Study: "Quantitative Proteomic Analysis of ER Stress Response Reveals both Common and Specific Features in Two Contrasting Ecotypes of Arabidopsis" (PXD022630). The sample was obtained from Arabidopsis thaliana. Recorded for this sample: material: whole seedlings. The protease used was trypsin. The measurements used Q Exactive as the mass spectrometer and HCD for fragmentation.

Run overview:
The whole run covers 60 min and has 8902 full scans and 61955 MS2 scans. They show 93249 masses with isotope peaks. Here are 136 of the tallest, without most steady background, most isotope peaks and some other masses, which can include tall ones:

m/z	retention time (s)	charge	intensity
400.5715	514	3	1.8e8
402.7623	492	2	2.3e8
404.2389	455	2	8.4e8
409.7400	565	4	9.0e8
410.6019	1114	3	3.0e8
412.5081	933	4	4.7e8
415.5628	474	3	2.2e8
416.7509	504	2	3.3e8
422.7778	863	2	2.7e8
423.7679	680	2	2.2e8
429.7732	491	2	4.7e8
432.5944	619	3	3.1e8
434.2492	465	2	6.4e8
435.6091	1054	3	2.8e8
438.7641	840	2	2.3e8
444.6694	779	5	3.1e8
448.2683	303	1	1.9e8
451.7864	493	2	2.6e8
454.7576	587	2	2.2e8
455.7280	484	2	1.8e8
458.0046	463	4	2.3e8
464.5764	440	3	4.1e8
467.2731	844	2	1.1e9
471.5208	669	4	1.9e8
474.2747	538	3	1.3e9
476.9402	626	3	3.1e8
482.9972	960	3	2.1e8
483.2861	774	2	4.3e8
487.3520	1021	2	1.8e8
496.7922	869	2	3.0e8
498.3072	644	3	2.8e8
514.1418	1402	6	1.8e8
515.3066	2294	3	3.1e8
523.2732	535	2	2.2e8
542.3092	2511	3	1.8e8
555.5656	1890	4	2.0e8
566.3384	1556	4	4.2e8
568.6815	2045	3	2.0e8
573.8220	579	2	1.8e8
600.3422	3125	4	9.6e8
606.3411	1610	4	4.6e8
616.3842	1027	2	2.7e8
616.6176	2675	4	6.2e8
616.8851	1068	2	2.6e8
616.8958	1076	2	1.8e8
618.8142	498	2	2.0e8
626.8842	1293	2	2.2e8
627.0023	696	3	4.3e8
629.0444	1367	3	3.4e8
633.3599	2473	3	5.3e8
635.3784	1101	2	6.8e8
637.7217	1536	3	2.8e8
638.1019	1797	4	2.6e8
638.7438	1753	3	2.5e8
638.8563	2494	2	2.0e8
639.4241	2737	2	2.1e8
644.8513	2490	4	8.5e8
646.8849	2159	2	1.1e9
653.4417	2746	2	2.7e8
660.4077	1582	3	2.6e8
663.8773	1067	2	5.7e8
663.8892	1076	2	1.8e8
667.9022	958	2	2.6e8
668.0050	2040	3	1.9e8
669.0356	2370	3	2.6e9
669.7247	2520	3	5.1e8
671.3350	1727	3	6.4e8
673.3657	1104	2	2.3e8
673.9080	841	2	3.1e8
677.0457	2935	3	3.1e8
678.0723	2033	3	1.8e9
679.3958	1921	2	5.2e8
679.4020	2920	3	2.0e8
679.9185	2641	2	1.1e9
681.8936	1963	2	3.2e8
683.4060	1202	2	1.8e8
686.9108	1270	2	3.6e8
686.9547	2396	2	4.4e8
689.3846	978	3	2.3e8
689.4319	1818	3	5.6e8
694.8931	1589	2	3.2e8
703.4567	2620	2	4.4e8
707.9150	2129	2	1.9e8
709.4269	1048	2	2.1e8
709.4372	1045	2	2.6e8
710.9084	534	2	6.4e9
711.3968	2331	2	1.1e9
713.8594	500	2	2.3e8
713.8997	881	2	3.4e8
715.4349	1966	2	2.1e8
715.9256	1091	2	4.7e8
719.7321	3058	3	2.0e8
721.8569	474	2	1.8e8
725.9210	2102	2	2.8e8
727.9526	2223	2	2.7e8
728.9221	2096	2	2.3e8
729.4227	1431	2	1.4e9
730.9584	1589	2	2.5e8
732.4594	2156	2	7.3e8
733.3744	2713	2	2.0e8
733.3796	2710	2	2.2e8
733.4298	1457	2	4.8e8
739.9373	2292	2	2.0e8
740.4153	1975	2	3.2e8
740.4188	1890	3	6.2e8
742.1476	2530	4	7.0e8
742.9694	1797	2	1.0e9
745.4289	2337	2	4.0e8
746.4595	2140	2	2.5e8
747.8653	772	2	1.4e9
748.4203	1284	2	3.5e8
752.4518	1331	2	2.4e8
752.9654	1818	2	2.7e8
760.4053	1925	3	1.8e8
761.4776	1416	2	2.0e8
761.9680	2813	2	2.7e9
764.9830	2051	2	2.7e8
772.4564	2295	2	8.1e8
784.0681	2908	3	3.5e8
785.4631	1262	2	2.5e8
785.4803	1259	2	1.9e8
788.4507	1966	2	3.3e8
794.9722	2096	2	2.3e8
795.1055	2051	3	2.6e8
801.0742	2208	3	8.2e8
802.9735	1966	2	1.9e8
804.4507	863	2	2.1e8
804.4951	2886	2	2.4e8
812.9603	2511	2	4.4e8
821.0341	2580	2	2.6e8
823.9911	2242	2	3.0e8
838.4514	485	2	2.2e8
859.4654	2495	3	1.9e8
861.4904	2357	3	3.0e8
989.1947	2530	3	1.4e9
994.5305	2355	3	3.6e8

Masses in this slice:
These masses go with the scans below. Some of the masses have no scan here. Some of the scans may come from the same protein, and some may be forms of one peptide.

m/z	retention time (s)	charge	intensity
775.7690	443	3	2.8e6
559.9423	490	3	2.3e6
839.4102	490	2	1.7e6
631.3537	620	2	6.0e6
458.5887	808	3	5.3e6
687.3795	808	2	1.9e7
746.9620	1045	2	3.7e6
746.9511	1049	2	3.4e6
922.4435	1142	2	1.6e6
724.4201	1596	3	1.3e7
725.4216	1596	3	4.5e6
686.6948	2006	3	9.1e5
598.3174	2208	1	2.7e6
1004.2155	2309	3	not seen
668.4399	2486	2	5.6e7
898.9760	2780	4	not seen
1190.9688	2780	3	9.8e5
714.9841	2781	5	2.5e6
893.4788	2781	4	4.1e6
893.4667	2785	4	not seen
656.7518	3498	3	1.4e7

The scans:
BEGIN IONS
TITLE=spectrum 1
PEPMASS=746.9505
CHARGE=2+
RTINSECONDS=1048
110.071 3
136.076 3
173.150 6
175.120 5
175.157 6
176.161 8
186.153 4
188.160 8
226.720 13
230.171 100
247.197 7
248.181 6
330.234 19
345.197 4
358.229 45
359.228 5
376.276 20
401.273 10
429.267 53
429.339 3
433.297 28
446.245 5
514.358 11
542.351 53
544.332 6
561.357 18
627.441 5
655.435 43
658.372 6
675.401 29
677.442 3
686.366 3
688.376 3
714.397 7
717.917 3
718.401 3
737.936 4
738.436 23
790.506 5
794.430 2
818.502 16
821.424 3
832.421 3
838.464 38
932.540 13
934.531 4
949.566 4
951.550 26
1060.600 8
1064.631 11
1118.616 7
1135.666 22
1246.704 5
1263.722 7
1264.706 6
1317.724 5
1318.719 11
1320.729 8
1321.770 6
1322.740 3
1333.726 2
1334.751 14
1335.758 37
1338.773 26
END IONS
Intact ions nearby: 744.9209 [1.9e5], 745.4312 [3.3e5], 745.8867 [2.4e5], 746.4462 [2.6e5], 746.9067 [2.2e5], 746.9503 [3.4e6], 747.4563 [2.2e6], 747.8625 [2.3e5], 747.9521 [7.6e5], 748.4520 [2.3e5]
Matched peaks: y1 (376.276); y2 (433.297); y3 (561.357); y4 (675.401); y5 (838.464); y6 (951.550); y7 (1064.631); y8 (1135.666); b1 (358.229); b2 (429.267); b3 (542.351); b4 (655.435); b5 (818.502); b6 (932.540); b7 (1060.600); y3-NH3 (544.332); y4-NH3 (658.372); a1 (330.234); a2 (401.273); a3 (514.358); a4 (627.441); a5 (790.506); parent-NH3^2 (738.436); imm Y (136.076); cleaved tag (230.171); b1 iso1 (359.228)
Plausible peptides: {"[+229.1629]-QALLYNQGK[+229.1629]": 0.90}
Protein: Glutamyl-tRNA(Gln) amidotransferase subunit B, chloroplastic/mitochondrial (GATB, Q9FV81)

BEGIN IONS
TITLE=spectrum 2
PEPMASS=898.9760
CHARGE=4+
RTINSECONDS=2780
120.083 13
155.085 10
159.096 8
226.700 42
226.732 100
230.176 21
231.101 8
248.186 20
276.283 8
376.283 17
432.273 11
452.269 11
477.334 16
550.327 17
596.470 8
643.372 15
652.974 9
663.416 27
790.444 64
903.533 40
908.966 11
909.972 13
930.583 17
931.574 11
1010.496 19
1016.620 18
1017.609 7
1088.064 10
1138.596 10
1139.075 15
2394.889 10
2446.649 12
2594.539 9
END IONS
Matched peaks: y1 (376.283); y2 (477.334); y3 (663.416); y6 (930.583); y14^2 (908.966); y18^2 (1088.064); y19^2 (1138.596); b2 (432.273); b5 (643.372); b6 (790.444); b7 (903.533); b8 (1016.620); internal PG (155.085); internal TE (231.101); imm F (120.083); imm W (159.096); cleaved tag (230.176); y6 iso1 (931.574); b8 iso1 (1017.609)
Plausible peptides: {"[+229.1629]-TTPGGFLITEATGVSDTAQGYQDTPGIWTK[+229.1629] plus a sodium ion in place of a proton (+21.982 Da), site not determined": 0.40}
Protein: 12-oxophytodienoate reductase 1 (OPR1, Q8LAH7), if the peptide is right

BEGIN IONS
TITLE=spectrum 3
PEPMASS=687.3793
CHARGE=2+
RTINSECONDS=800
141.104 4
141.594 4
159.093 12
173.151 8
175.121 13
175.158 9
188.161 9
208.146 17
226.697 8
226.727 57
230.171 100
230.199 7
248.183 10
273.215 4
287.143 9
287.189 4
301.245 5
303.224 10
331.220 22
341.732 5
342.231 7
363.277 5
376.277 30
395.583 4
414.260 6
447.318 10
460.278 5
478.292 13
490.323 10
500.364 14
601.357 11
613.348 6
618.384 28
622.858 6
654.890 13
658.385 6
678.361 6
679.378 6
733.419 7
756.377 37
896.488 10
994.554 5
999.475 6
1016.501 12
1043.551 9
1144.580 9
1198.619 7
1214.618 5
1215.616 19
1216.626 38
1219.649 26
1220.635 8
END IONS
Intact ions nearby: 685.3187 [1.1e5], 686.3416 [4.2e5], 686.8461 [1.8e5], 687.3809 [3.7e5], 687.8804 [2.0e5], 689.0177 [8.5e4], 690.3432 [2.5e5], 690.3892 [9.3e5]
Matched peaks: y1 (376.277); y2 (490.323); y3 (618.384); y4 (733.419); y5 (896.488); y6 (1043.551); b1 (331.220); b2 (478.292); b4 (756.377); y3-NH3 (601.357); b2-H2O (460.278); a1 (303.224); a3 (613.348); parent-H2O^2 (678.361); cleaved tag (230.171)
Plausible peptides: {"[+229.1629]-TFYDQNK[+229.1629]": 0.90}
Protein: Acid beta-fructofuranosidase 3, vacuolar (BFRUCT3, Q43348)

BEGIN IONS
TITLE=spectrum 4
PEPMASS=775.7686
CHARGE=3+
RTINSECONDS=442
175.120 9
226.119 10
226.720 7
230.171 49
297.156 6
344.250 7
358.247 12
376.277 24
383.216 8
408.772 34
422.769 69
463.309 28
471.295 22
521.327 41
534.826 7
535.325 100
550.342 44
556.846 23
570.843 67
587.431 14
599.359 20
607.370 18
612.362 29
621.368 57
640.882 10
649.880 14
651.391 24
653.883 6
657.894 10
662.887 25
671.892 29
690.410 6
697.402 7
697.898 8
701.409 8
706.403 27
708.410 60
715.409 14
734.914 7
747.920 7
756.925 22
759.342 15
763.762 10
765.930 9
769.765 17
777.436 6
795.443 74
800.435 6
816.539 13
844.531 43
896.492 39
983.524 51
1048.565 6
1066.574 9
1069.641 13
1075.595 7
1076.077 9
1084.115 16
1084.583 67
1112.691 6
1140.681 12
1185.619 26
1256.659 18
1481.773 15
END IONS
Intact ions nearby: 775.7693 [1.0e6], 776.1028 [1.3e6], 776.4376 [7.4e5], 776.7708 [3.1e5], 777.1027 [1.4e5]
Matched peaks: y1 (376.277); y2 (463.309); y3 (550.342); y4 (651.391); y5 (708.410); y6 (795.443); y7 (896.492); y8 (983.524); y10 (1185.619); y11 (1256.659); y13 (1481.773); b1 (587.431); b2^2 (358.247); b3 (844.531); b3^2 (422.769); b4^2 (471.295); b5 (1069.641); b5^2 (535.325); b6 (1140.681); b6^2 (570.843); b7^2 (621.368); b8^2 (671.892); b9^2 (715.409); b10^2 (765.930); y6-H2O (777.436); b7-H2O^2 (612.362); b8-H2O^2 (662.887); b9-H2O^2 (706.403); b10-H2O^2 (756.925); b11-H2O^2 (800.435); a3 (816.539); a6 (1112.691); parent-H2O^3 (769.765); internal PQ (226.119); internal PQA (297.156); cleaved tag (230.171)
Plausible peptides: {"[+229.1629]-K[+229.1629]QEPQATTSTSGTSSK[+229.1629]": 0.90}
Protein: Signal recognition particle 19 kDa protein (SRP19, Q943Z6)

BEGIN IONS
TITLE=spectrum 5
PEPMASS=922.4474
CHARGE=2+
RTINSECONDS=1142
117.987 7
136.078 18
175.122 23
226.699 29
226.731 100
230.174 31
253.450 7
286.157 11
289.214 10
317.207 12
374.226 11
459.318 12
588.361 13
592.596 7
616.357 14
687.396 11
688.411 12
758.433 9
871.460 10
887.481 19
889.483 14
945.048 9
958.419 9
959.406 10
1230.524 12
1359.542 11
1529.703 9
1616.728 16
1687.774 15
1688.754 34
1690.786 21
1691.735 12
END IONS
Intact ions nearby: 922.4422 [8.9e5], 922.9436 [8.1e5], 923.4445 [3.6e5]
Matched peaks: y1 (175.122); b1 (317.207); b2 (374.226); b4 (616.357); b5 (687.396); b6 (758.433); b7 (887.481); y2-NH3 (286.157); a1 (289.214); a3 (459.318); a4 (588.361); imm Y (136.078); cleaved tag (230.174)
Plausible peptides: {"[+229.1629]-SGIEAAEYAC[+57.0215]EMQR": 0.99}
Protein: Glutamyl-tRNA(Gln) amidotransferase subunit B, chloroplastic/mitochondrial (GATB, Q9FV81)

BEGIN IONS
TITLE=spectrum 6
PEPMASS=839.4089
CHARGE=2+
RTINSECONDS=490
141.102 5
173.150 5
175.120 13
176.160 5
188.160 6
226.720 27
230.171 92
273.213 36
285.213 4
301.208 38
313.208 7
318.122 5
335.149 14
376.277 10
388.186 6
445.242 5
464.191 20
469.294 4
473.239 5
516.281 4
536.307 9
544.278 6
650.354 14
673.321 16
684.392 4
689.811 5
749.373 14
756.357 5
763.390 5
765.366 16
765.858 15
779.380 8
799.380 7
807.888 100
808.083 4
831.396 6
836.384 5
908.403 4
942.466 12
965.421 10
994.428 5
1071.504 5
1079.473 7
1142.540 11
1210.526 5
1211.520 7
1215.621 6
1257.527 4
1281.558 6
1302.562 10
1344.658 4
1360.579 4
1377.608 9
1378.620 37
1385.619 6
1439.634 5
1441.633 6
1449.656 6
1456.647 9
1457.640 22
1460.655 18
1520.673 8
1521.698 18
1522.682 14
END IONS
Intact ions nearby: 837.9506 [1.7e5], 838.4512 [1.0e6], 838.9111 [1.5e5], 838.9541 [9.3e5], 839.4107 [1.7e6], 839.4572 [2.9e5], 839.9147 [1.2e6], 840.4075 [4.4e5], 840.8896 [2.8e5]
Matched peaks: y1 (175.120); y2 (335.149); y3 (464.191); y9 (994.428); y13 (1377.608); b1 (301.208); b3 (469.294); b5 (684.392); y2-NH3 (318.122); y13-NH3 (1360.579); a1 (273.213); cleaved tag (230.171)
Plausible peptides: {"[+229.1629]-APASQSGASLDEC[+57.0215]R": 0.90}
Protein: Apyrase 2 (APY2, Q9SPM5)

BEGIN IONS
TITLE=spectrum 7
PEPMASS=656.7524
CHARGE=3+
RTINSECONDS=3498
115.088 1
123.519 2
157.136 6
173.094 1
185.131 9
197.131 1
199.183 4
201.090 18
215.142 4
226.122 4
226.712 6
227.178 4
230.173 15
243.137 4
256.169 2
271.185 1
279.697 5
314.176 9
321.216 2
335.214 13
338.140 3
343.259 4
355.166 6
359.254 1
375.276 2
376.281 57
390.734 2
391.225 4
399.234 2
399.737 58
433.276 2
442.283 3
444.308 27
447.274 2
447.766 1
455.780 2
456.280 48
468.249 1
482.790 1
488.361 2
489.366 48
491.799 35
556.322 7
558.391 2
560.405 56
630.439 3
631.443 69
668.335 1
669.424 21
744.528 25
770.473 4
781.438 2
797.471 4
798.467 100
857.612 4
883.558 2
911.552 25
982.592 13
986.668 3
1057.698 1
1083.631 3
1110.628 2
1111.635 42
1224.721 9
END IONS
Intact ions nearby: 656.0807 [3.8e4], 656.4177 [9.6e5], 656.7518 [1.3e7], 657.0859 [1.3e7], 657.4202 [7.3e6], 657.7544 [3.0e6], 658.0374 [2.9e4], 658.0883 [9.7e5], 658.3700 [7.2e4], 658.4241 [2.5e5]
Matched peaks: y1 (376.281); y2 (489.366); y3 (560.405); y4 (631.443); y5 (744.528); y6 (857.612); y8 (1057.698); b1 (343.259); b2 (444.308); b4 (669.424); b5 (798.467); b6 (911.552); b7 (982.592); b8 (1111.635); b9 (1224.721); y1-NH3 (359.254); b5-NH3 (781.438); a5 (770.473); a6 (883.558); a8 (1083.631); internal LA-CO (157.136); internal AE-CO (173.094); internal LA (185.131); internal LI-CO (199.183); internal AE (201.090); internal EL-CO (215.142); internal PQ (226.122); internal LI (227.178); internal EL (243.137); internal IAA (256.169); internal ELA (314.176); internal PQE (355.166); internal PQEL (468.249); internal PQELAE (668.335); cleaved tag (230.173)
Plausible peptides: {"[+229.1629]-LTPQELAELIAAIK[+229.1629]": 0.99}
Protein: Glutamyl-tRNA(Gln) amidotransferase subunit B, chloroplastic/mitochondrial (GATB, Q9FV81)

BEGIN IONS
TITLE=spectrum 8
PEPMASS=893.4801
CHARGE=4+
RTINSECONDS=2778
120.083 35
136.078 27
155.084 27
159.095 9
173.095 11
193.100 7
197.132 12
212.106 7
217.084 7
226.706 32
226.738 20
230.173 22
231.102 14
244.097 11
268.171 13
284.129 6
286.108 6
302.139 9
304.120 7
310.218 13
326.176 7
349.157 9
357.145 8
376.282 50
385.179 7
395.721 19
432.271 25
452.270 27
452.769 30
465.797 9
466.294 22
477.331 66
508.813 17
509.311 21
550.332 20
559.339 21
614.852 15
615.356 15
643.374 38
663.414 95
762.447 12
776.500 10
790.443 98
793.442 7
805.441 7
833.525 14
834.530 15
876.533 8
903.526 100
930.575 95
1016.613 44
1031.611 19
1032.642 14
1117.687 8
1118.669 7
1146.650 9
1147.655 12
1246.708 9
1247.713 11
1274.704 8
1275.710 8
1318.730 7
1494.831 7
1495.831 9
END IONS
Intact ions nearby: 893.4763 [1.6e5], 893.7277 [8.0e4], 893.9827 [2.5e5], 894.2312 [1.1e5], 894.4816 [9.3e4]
Matched peaks: y1 (376.282); y2 (477.331); y3 (663.414); y4 (776.500); y5 (833.525); y6 (930.575); y6^2 (465.797); y7 (1031.611); y8 (1146.650); y9 (1274.704); y11 (1494.831); b2 (432.271); b5 (643.374); b6 (790.443); b7 (903.526); b8 (1016.613); b9 (1117.687); b10 (1246.708); a6 (762.447); internal PG (155.084); internal AT (173.095); internal PGG (212.106); internal DT (217.084); internal TE (231.102); internal QD (244.097); internal PGI (268.171); internal TEA-H2O (284.129); internal SDT-H2O (286.108); internal TEA (302.139); internal SDT (304.120); internal QGY (349.157); imm F (120.083); imm Y (136.078); imm W (159.095); cleaved tag (230.173); y8 iso1 (1147.655); b10 iso1 (1247.713); y9 iso1 (1275.710); y11 iso1 (1495.831)
Plausible peptides: {"[+229.1629]-TTPGGFLITEATGVSDTAQGYQDTPGIWTK[+229.1629]": 0.99}
Protein: 12-oxophytodienoate reductase 1 (OPR1, Q8LAH7)

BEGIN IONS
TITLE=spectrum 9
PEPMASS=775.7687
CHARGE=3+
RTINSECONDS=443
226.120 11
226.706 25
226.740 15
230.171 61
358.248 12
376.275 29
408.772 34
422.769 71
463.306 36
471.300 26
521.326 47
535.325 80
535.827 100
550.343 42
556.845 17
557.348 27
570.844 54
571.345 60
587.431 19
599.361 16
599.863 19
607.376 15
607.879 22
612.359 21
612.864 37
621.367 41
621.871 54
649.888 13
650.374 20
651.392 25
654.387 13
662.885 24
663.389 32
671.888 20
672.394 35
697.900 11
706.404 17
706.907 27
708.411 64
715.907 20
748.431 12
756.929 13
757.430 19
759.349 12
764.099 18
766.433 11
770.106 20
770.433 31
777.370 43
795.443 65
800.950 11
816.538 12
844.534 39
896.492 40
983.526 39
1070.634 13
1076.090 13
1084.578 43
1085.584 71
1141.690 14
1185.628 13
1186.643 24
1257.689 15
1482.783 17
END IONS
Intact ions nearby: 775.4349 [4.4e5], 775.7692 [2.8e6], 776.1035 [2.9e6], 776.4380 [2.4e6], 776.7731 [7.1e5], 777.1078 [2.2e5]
The same precursor as scan 4 and at about the same time. The peaks in common include scan 4's y2, y3, y4, y5, y6, y7, y8 and y10.
Matched peaks: y1 (376.275); y2 (463.306); y3 (550.343); y4 (651.392); y5 (708.411); y6 (795.443); y7 (896.492); y8 (983.526); y9 (1084.578); y10 (1185.628); b1 (587.431); b2^2 (358.248); b3 (844.534); b3^2 (422.769); b4^2 (471.300); b5^2 (535.325); b6^2 (570.844); b7^2 (621.367); b8^2 (671.888); b7-H2O^2 (612.359); b7-NH3^2 (612.864); b8-H2O^2 (662.885); b9-H2O^2 (706.404); b10-H2O^2 (756.929); b10-NH3^2 (757.430); a3 (816.538); internal PQ (226.120); cleaved tag (230.171); b5^2 iso1 (535.827); b6^2 iso1 (571.345); b7^2 iso1 (621.871); b8-H2O^2 iso1 (663.389); b9-H2O^2 iso1 (706.907)
Plausible peptides: {"[+229.1629]-K[+229.1629]QEPQATTSTSGTSSK[+229.1629]": 0.90}
Protein: Signal recognition particle 19 kDa protein (SRP19, Q943Z6)

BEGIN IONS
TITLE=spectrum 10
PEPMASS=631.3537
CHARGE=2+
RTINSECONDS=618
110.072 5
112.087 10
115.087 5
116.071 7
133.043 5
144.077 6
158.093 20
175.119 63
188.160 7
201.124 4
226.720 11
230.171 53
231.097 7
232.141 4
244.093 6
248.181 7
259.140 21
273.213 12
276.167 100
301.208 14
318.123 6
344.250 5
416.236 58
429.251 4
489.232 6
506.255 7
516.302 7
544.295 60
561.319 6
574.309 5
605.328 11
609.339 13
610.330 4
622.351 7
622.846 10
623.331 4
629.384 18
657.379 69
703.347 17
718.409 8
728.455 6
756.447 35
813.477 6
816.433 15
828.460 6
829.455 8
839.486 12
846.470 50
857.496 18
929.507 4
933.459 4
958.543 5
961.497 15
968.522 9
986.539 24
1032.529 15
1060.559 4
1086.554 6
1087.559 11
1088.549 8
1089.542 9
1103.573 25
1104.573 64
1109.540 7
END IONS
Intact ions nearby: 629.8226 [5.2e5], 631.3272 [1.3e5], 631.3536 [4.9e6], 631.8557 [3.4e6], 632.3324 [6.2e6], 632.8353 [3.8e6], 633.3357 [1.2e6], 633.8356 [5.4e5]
Matched peaks: y1 (175.119); y2 (276.167); y4 (506.255); y5 (605.328); y6 (718.409); y7 (846.470); y8 (961.497); b1 (301.208); b2 (416.236); b3 (544.295); b4 (657.379); b5 (756.447); b6 (857.496); b7 (986.539); y1-NH3 (158.093); y2-NH3 (259.140); y4-NH3 (489.232); y7-H2O (828.460); b6-H2O (839.486); b7-H2O (968.522); a1 (273.213); a3 (516.302); a4 (629.384); a5 (728.455); a7 (958.543); parent-H2O^2 (622.351); internal VT (201.124); internal TE (231.097); internal DQ (244.093); imm R-NH3 (112.087); cleaved tag (230.171); parent-H2O^2 iso1 (622.846)
Plausible peptides: {"[+229.1629]-ADQIVTETR": 0.90}
Protein: Glutamyl-tRNA(Gln) amidotransferase subunit B, chloroplastic/mitochondrial (GATB, Q9FV81)
Apparently also in the isolation window: [+229.1629]-TNEELIC[+57.0215]R, charge 2, m/z 632.33; its peaks: y4 (561.319); b3 (574.309); b4 (703.347); b5 (816.433); b6 (929.507); y7 (933.459); b7 (1089.542)

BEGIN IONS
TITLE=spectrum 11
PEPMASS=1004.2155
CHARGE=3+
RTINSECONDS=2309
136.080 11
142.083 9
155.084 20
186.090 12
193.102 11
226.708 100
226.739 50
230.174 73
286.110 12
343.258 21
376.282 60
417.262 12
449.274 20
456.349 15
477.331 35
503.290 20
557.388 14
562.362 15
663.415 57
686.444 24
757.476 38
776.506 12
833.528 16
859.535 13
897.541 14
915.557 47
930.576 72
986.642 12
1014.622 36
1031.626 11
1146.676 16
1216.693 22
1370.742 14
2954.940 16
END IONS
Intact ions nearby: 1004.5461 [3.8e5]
Against scan 8, the neutral mass is about 560.27 Da lighter. The peaks in common include that scan's y1, y2, y3, y4, y5, y6, y7 and y8. Shifted by that mass: scan 8's b7 to 343.258 (b1 here), b8 to 456.349 (b2 here), b10 to 686.444 (b4 here).
Matched peaks: y1 (376.282); y2 (477.331); y3 (663.415); y4 (776.506); y5 (833.528); y5^2 (417.262); y6 (930.576); y7 (1031.626); y8 (1146.676); b1 (343.258); b2 (456.349); b3 (557.388); b4 (686.444); b5 (757.476); b7 (915.557); b8 (1014.622); b10 (1216.693); b7-H2O (897.541); b12-H2O (1370.742); internal PG (155.084); internal QG (186.090); imm Y (136.080); cleaved tag (230.174)
Plausible peptides: {"[+229.1629]-LITEATGVSDTAQGYQDTPGIWTK[+229.1629]": 0.99}
Protein: 12-oxophytodienoate reductase 1 (OPR1, Q8LAH7)

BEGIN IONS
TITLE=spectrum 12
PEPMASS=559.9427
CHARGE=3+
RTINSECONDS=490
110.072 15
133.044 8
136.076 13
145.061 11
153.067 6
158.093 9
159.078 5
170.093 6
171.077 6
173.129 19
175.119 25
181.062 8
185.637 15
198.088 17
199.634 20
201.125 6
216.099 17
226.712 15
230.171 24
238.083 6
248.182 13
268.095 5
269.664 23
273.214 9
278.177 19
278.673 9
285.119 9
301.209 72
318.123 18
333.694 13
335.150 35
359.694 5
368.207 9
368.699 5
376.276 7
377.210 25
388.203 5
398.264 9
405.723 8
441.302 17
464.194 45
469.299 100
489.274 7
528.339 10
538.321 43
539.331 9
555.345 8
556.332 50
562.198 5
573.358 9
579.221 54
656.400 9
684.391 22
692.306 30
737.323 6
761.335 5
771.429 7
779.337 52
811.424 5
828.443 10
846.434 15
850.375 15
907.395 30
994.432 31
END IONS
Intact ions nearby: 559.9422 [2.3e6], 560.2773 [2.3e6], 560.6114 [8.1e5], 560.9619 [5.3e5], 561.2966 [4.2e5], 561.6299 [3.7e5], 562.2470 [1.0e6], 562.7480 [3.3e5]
The same neutral mass as scan 6, at another charge and at about the same time. The peaks in common include scan 6's b1, b3, b5, y1, y2, y3 and y9.
Matched peaks: y1 (175.119); y2 (335.150); y3 (464.194); y4 (579.221); y5 (692.306); y6 (779.337); y7 (850.375); y8 (907.395); y9 (994.432); b1 (301.209); b2 (398.264); b3 (469.299); b4 (556.332); b5 (684.391); b6 (771.429); b7 (828.443); y1-NH3 (158.093); y2-NH3 (318.123); y4-NH3 (562.198); y6-H2O (761.335); b4-H2O (538.321); b7-NH3 (811.424); a1 (273.214); a3 (441.302); a4 (528.339); a5 (656.400); internal SG (145.061); internal AS (159.078); internal SL-CO (173.129); internal SQ-H2O (198.088); internal SL (201.125); internal SQ (216.099); imm C(cam) (133.044); cleaved tag (230.171); b4-H2O iso1 (539.331)
Plausible peptides: {"[+229.1629]-APASQSGASLDEC[+57.0215]R": 0.90}
Protein: Apyrase 2 (APY2, Q9SPM5)

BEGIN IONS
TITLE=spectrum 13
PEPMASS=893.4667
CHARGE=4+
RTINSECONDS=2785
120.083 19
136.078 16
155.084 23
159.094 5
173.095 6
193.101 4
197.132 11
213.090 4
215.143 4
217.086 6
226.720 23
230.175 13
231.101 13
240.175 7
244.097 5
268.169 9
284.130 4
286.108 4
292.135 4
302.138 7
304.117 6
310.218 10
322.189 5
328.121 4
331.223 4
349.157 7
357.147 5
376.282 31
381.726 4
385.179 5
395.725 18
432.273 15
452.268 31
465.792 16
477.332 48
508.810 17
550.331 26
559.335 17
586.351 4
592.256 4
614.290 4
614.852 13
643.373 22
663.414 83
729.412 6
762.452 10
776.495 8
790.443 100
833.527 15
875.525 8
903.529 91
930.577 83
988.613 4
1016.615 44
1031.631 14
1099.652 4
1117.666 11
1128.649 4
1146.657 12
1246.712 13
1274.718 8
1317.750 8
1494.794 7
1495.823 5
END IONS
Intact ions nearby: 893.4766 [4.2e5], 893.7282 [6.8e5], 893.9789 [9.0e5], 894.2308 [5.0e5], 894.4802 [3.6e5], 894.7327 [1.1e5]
The same precursor as scan 8 and at about the same time. The peaks in common include scan 8's y3, y4, y5, y6, y6^2, y7, y8 and y9.
Matched peaks: y1 (376.282); y2 (477.332); y3 (663.414); y4 (776.495); y5 (833.527); y6 (930.577); y6^2 (465.792); y7 (1031.631); y8 (1146.657); y9 (1274.718); y11 (1494.794); b1 (331.223); b2 (432.273); b4 (586.351); b5 (643.373); b6 (790.443); b7 (903.529); b8 (1016.615); b9 (1117.666); b10 (1246.712); b11 (1317.750); y8-H2O (1128.649); b9-H2O (1099.652); a6 (762.452); a7 (875.525); a8 (988.613); internal PG (155.084); internal AT (173.095); internal IT-H2O (197.132); internal TE-H2O (213.090); internal IT (215.143); internal DT (217.086); internal TE (231.101); internal QD (244.097); internal PGI (268.169); internal TEA-H2O (284.130); internal SDT-H2O (286.108); internal YQ (292.135); internal TEA (302.138); internal SDT (304.117); internal QGY (349.157); imm F (120.083); imm Y (136.078); imm W (159.094); cleaved tag (230.175)
Plausible peptides: {"[+229.1629]-TTPGGFLITEATGVSDTAQGYQDTPGIWTK[+229.1629]": 0.90}
Protein: 12-oxophytodienoate reductase 1 (OPR1, Q8LAH7)

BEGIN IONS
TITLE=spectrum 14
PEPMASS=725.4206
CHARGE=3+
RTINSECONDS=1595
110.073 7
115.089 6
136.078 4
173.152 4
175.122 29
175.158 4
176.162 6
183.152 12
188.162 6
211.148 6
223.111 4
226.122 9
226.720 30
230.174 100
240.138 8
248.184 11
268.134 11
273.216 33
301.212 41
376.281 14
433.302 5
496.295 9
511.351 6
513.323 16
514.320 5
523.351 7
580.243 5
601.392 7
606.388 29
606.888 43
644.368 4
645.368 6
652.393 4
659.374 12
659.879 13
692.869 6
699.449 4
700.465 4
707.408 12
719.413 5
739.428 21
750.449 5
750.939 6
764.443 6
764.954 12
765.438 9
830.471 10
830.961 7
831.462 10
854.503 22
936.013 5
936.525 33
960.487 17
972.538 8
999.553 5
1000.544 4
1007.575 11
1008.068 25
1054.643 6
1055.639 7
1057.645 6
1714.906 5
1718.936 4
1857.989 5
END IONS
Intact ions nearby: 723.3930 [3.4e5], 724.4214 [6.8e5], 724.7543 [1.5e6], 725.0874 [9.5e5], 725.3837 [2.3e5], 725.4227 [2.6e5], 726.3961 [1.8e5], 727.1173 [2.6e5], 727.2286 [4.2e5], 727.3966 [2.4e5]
Matched peaks: y1 (175.122); y4 (513.323); y5 (644.368); y7 (854.503); y8^2 (606.388); y10^2 (707.408); y12^2 (830.961); y14^2 (936.013); b1 (301.212); b3 (511.351); b7 (960.487); b8^2 (659.374); b10^2 (764.443); y4-NH3 (496.295); a1 (273.216); internal K[+229.1629]PLM (699.449); cleaved tag (230.174); y4 iso1 (514.320); y8^2 iso1 (606.888); y5 iso1 (645.368); b8^2 iso1 (659.879); b10^2 iso1 (764.954); y12^2 iso1 (831.462); y14^2 iso1 (936.525)
Plausible peptides: {"[+229.1629]-APISC[+57.0215]SDK[+229.1629]PLMPQIR via the M+3 peak": 0.99}
Protein: 12-oxophytodienoate reductase 1 (OPR1, Q8LAH7)

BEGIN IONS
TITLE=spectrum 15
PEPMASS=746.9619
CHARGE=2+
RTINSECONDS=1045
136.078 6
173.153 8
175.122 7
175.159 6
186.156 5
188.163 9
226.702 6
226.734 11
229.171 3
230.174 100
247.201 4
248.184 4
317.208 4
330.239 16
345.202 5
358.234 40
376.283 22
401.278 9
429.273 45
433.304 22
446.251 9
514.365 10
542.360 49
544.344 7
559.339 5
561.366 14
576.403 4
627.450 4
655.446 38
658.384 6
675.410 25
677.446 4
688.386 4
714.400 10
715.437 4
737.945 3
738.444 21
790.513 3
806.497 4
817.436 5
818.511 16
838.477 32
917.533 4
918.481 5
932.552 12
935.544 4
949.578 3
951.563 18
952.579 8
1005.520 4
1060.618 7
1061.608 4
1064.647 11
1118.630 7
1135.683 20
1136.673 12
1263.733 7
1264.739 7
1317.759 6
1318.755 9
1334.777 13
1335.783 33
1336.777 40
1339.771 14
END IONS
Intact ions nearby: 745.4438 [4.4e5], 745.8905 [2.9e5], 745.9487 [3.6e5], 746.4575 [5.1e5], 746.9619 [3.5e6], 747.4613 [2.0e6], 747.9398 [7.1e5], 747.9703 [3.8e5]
Same precursor as scan 1 and at about the same time. The peaks in common include that scan's y1, y2, y3, y4, y5, y6, y7 and y8.
Matched peaks: y1 (376.283); y2 (433.304); y3 (561.366); y4 (675.410); y5 (838.477); y6 (951.563); y7 (1064.647); y8 (1135.683); b1 (358.234); b2 (429.273); b3 (542.360); b4 (655.446); b5 (818.511); b6 (932.552); b7 (1060.618); y3-NH3 (544.344); y4-NH3 (658.384); a1 (330.239); a2 (401.278); a3 (514.365); a4 (627.450); a5 (790.513); parent-NH3^2 (738.444); imm Y (136.078); cleaved tag (230.174); y6 iso1 (952.579); b7 iso1 (1061.608); y8 iso1 (1136.673)
Plausible peptides: {"[+229.1629]-QALLYNQGK[+229.1629]": 0.99}
Protein: Glutamyl-tRNA(Gln) amidotransferase subunit B, chloroplastic/mitochondrial (GATB, Q9FV81)

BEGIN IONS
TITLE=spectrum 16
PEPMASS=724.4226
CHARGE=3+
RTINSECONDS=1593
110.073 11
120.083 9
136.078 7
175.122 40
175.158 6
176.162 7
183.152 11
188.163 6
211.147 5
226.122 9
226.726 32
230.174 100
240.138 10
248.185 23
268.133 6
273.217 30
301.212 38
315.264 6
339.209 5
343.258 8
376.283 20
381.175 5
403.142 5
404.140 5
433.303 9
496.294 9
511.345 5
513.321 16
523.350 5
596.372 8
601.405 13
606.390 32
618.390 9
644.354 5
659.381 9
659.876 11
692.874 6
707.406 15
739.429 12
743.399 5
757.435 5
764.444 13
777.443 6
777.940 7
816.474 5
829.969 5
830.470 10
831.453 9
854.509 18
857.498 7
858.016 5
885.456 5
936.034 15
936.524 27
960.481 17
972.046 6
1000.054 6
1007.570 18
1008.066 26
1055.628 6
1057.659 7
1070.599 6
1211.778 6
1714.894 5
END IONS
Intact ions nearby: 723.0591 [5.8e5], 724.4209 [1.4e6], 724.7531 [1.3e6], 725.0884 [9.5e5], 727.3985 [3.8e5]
Matched peaks: y1 (175.122); y4 (513.321); y5 (644.354); y6 (757.435); y7 (854.509); y8 (1211.778); y8^2 (606.390); y10^2 (707.406); y14^2 (936.034); b1 (301.212); b3 (511.345); b7 (960.481); b8^2 (659.381); b10^2 (764.444); b11^2 (829.969); y4-NH3 (496.294); a1 (273.217); internal PQI (339.209); cleaved tag (230.174); b8^2 iso1 (659.876); y14^2 iso1 (936.524)
Plausible peptides: {"[+229.1629]-APISC[+57.0215]SDK[+229.1629]PLMPQIR": 0.99}
Protein: 12-oxophytodienoate reductase 1 (OPR1, Q8LAH7)

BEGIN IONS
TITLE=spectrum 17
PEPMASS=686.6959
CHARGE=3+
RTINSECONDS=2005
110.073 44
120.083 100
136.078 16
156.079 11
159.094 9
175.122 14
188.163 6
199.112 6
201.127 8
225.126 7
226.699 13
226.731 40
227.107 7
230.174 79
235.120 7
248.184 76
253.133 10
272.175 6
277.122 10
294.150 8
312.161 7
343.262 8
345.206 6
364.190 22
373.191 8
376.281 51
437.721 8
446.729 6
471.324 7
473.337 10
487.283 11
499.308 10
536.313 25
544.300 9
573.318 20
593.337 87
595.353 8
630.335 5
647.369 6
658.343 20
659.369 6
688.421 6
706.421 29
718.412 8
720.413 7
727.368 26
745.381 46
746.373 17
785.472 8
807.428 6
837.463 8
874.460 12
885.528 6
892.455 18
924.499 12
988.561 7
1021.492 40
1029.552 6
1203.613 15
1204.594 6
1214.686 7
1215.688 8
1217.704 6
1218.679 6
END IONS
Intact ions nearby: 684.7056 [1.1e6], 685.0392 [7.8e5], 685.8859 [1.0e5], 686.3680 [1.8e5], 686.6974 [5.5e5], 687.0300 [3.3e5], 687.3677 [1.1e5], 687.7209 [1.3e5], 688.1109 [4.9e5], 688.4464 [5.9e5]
Matched peaks: y1 (376.281); y2 (536.313); y3 (593.337); y4 (706.421); y5 (837.463); y6 (924.499); b1 (345.206); b3 (487.283); b4 (544.300); b5 (658.343); b6 (745.381); b7 (892.455); b8 (1021.492); y4-H2O (688.421); b6-H2O (727.368); b10-H2O (1203.613); b10-NH3 (1204.594); parent^2 (1029.552); internal LS (201.127); internal FE (277.122); imm F (120.083); cleaved tag (230.174); b6 iso1 (746.373)
Plausible peptides: {"[+229.1629]-DAAGNSFELSMIGC[+57.0215]K[+229.1629]": 0.99}
Protein: Phosphoethanolamine N-methyltransferase 1 (NMT1, Q9FR44)

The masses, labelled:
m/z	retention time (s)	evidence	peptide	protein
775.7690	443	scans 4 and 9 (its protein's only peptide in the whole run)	[+229.1629]-K[+229.1629]QEPQATTSTSGTSSK[+229.1629]	SRP19 (rests on one peptide)
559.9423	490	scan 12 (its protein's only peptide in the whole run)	[+229.1629]-APASQSGASLDEC[+57.0215]R	APY2 (rests on one peptide)
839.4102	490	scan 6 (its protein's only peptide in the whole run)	[+229.1629]-APASQSGASLDEC[+57.0215]R	APY2 (rests on one peptide)
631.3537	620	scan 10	[+229.1629]-ADQIVTETR	GATB
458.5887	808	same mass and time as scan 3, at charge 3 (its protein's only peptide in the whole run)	[+229.1629]-TFYDQNK[+229.1629]	BFRUCT3 (rests on one peptide)
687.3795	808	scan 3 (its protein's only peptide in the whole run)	[+229.1629]-TFYDQNK[+229.1629]	BFRUCT3 (rests on one peptide)
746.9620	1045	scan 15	[+229.1629]-QALLYNQGK[+229.1629]	GATB
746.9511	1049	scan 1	[+229.1629]-QALLYNQGK[+229.1629]	GATB
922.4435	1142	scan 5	[+229.1629]-SGIEAAEYAC[+57.0215]EMQR	GATB
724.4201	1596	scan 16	[+229.1629]-APISC[+57.0215]SDK[+229.1629]PLMPQIR	OPR1
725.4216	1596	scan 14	[+229.1629]-APISC[+57.0215]SDK[+229.1629]PLMPQIR via the M+3 peak	OPR1
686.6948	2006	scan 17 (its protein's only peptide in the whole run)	[+229.1629]-DAAGNSFELSMIGC[+57.0215]K[+229.1629]	NMT1 (rests on one peptide)
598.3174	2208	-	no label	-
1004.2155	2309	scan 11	[+229.1629]-LITEATGVSDTAQGYQDTPGIWTK[+229.1629]	OPR1
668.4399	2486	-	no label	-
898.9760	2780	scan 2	[+229.1629]-TTPGGFLITEATGVSDTAQGYQDTPGIWTK[+229.1629] with a sodium ion in place of a proton (+21.982 Da); the site is not settled (only a guess)	OPR1, if the peptide is right
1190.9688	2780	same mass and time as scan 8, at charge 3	[+229.1629]-TTPGGFLITEATGVSDTAQGYQDTPGIWTK[+229.1629]	OPR1
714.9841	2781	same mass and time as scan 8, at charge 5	[+229.1629]-TTPGGFLITEATGVSDTAQGYQDTPGIWTK[+229.1629]	OPR1
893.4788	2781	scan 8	[+229.1629]-TTPGGFLITEATGVSDTAQGYQDTPGIWTK[+229.1629]	OPR1
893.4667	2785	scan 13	[+229.1629]-TTPGGFLITEATGVSDTAQGYQDTPGIWTK[+229.1629]	OPR1
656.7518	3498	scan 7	[+229.1629]-LTPQELAELIAAIK[+229.1629]	GATB

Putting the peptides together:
- Scans 1, 5, 7, 10 and 15: 4 peptides of Glutamyl-tRNA(Gln) amidotransferase subunit B, chloroplastic/mitochondrial (GATB, Q9FV81). These scans cover residues 232-245, 304-321 and 438-451 of its 550 residues.
- Scans 8, 11, 13, 14 and 16: 3 peptides of 12-oxophytodienoate reductase 1 (OPR1, Q8LAH7). These scans cover residues 54-83 and 124-138 of its 372 residues. Scan 2 may belong here too.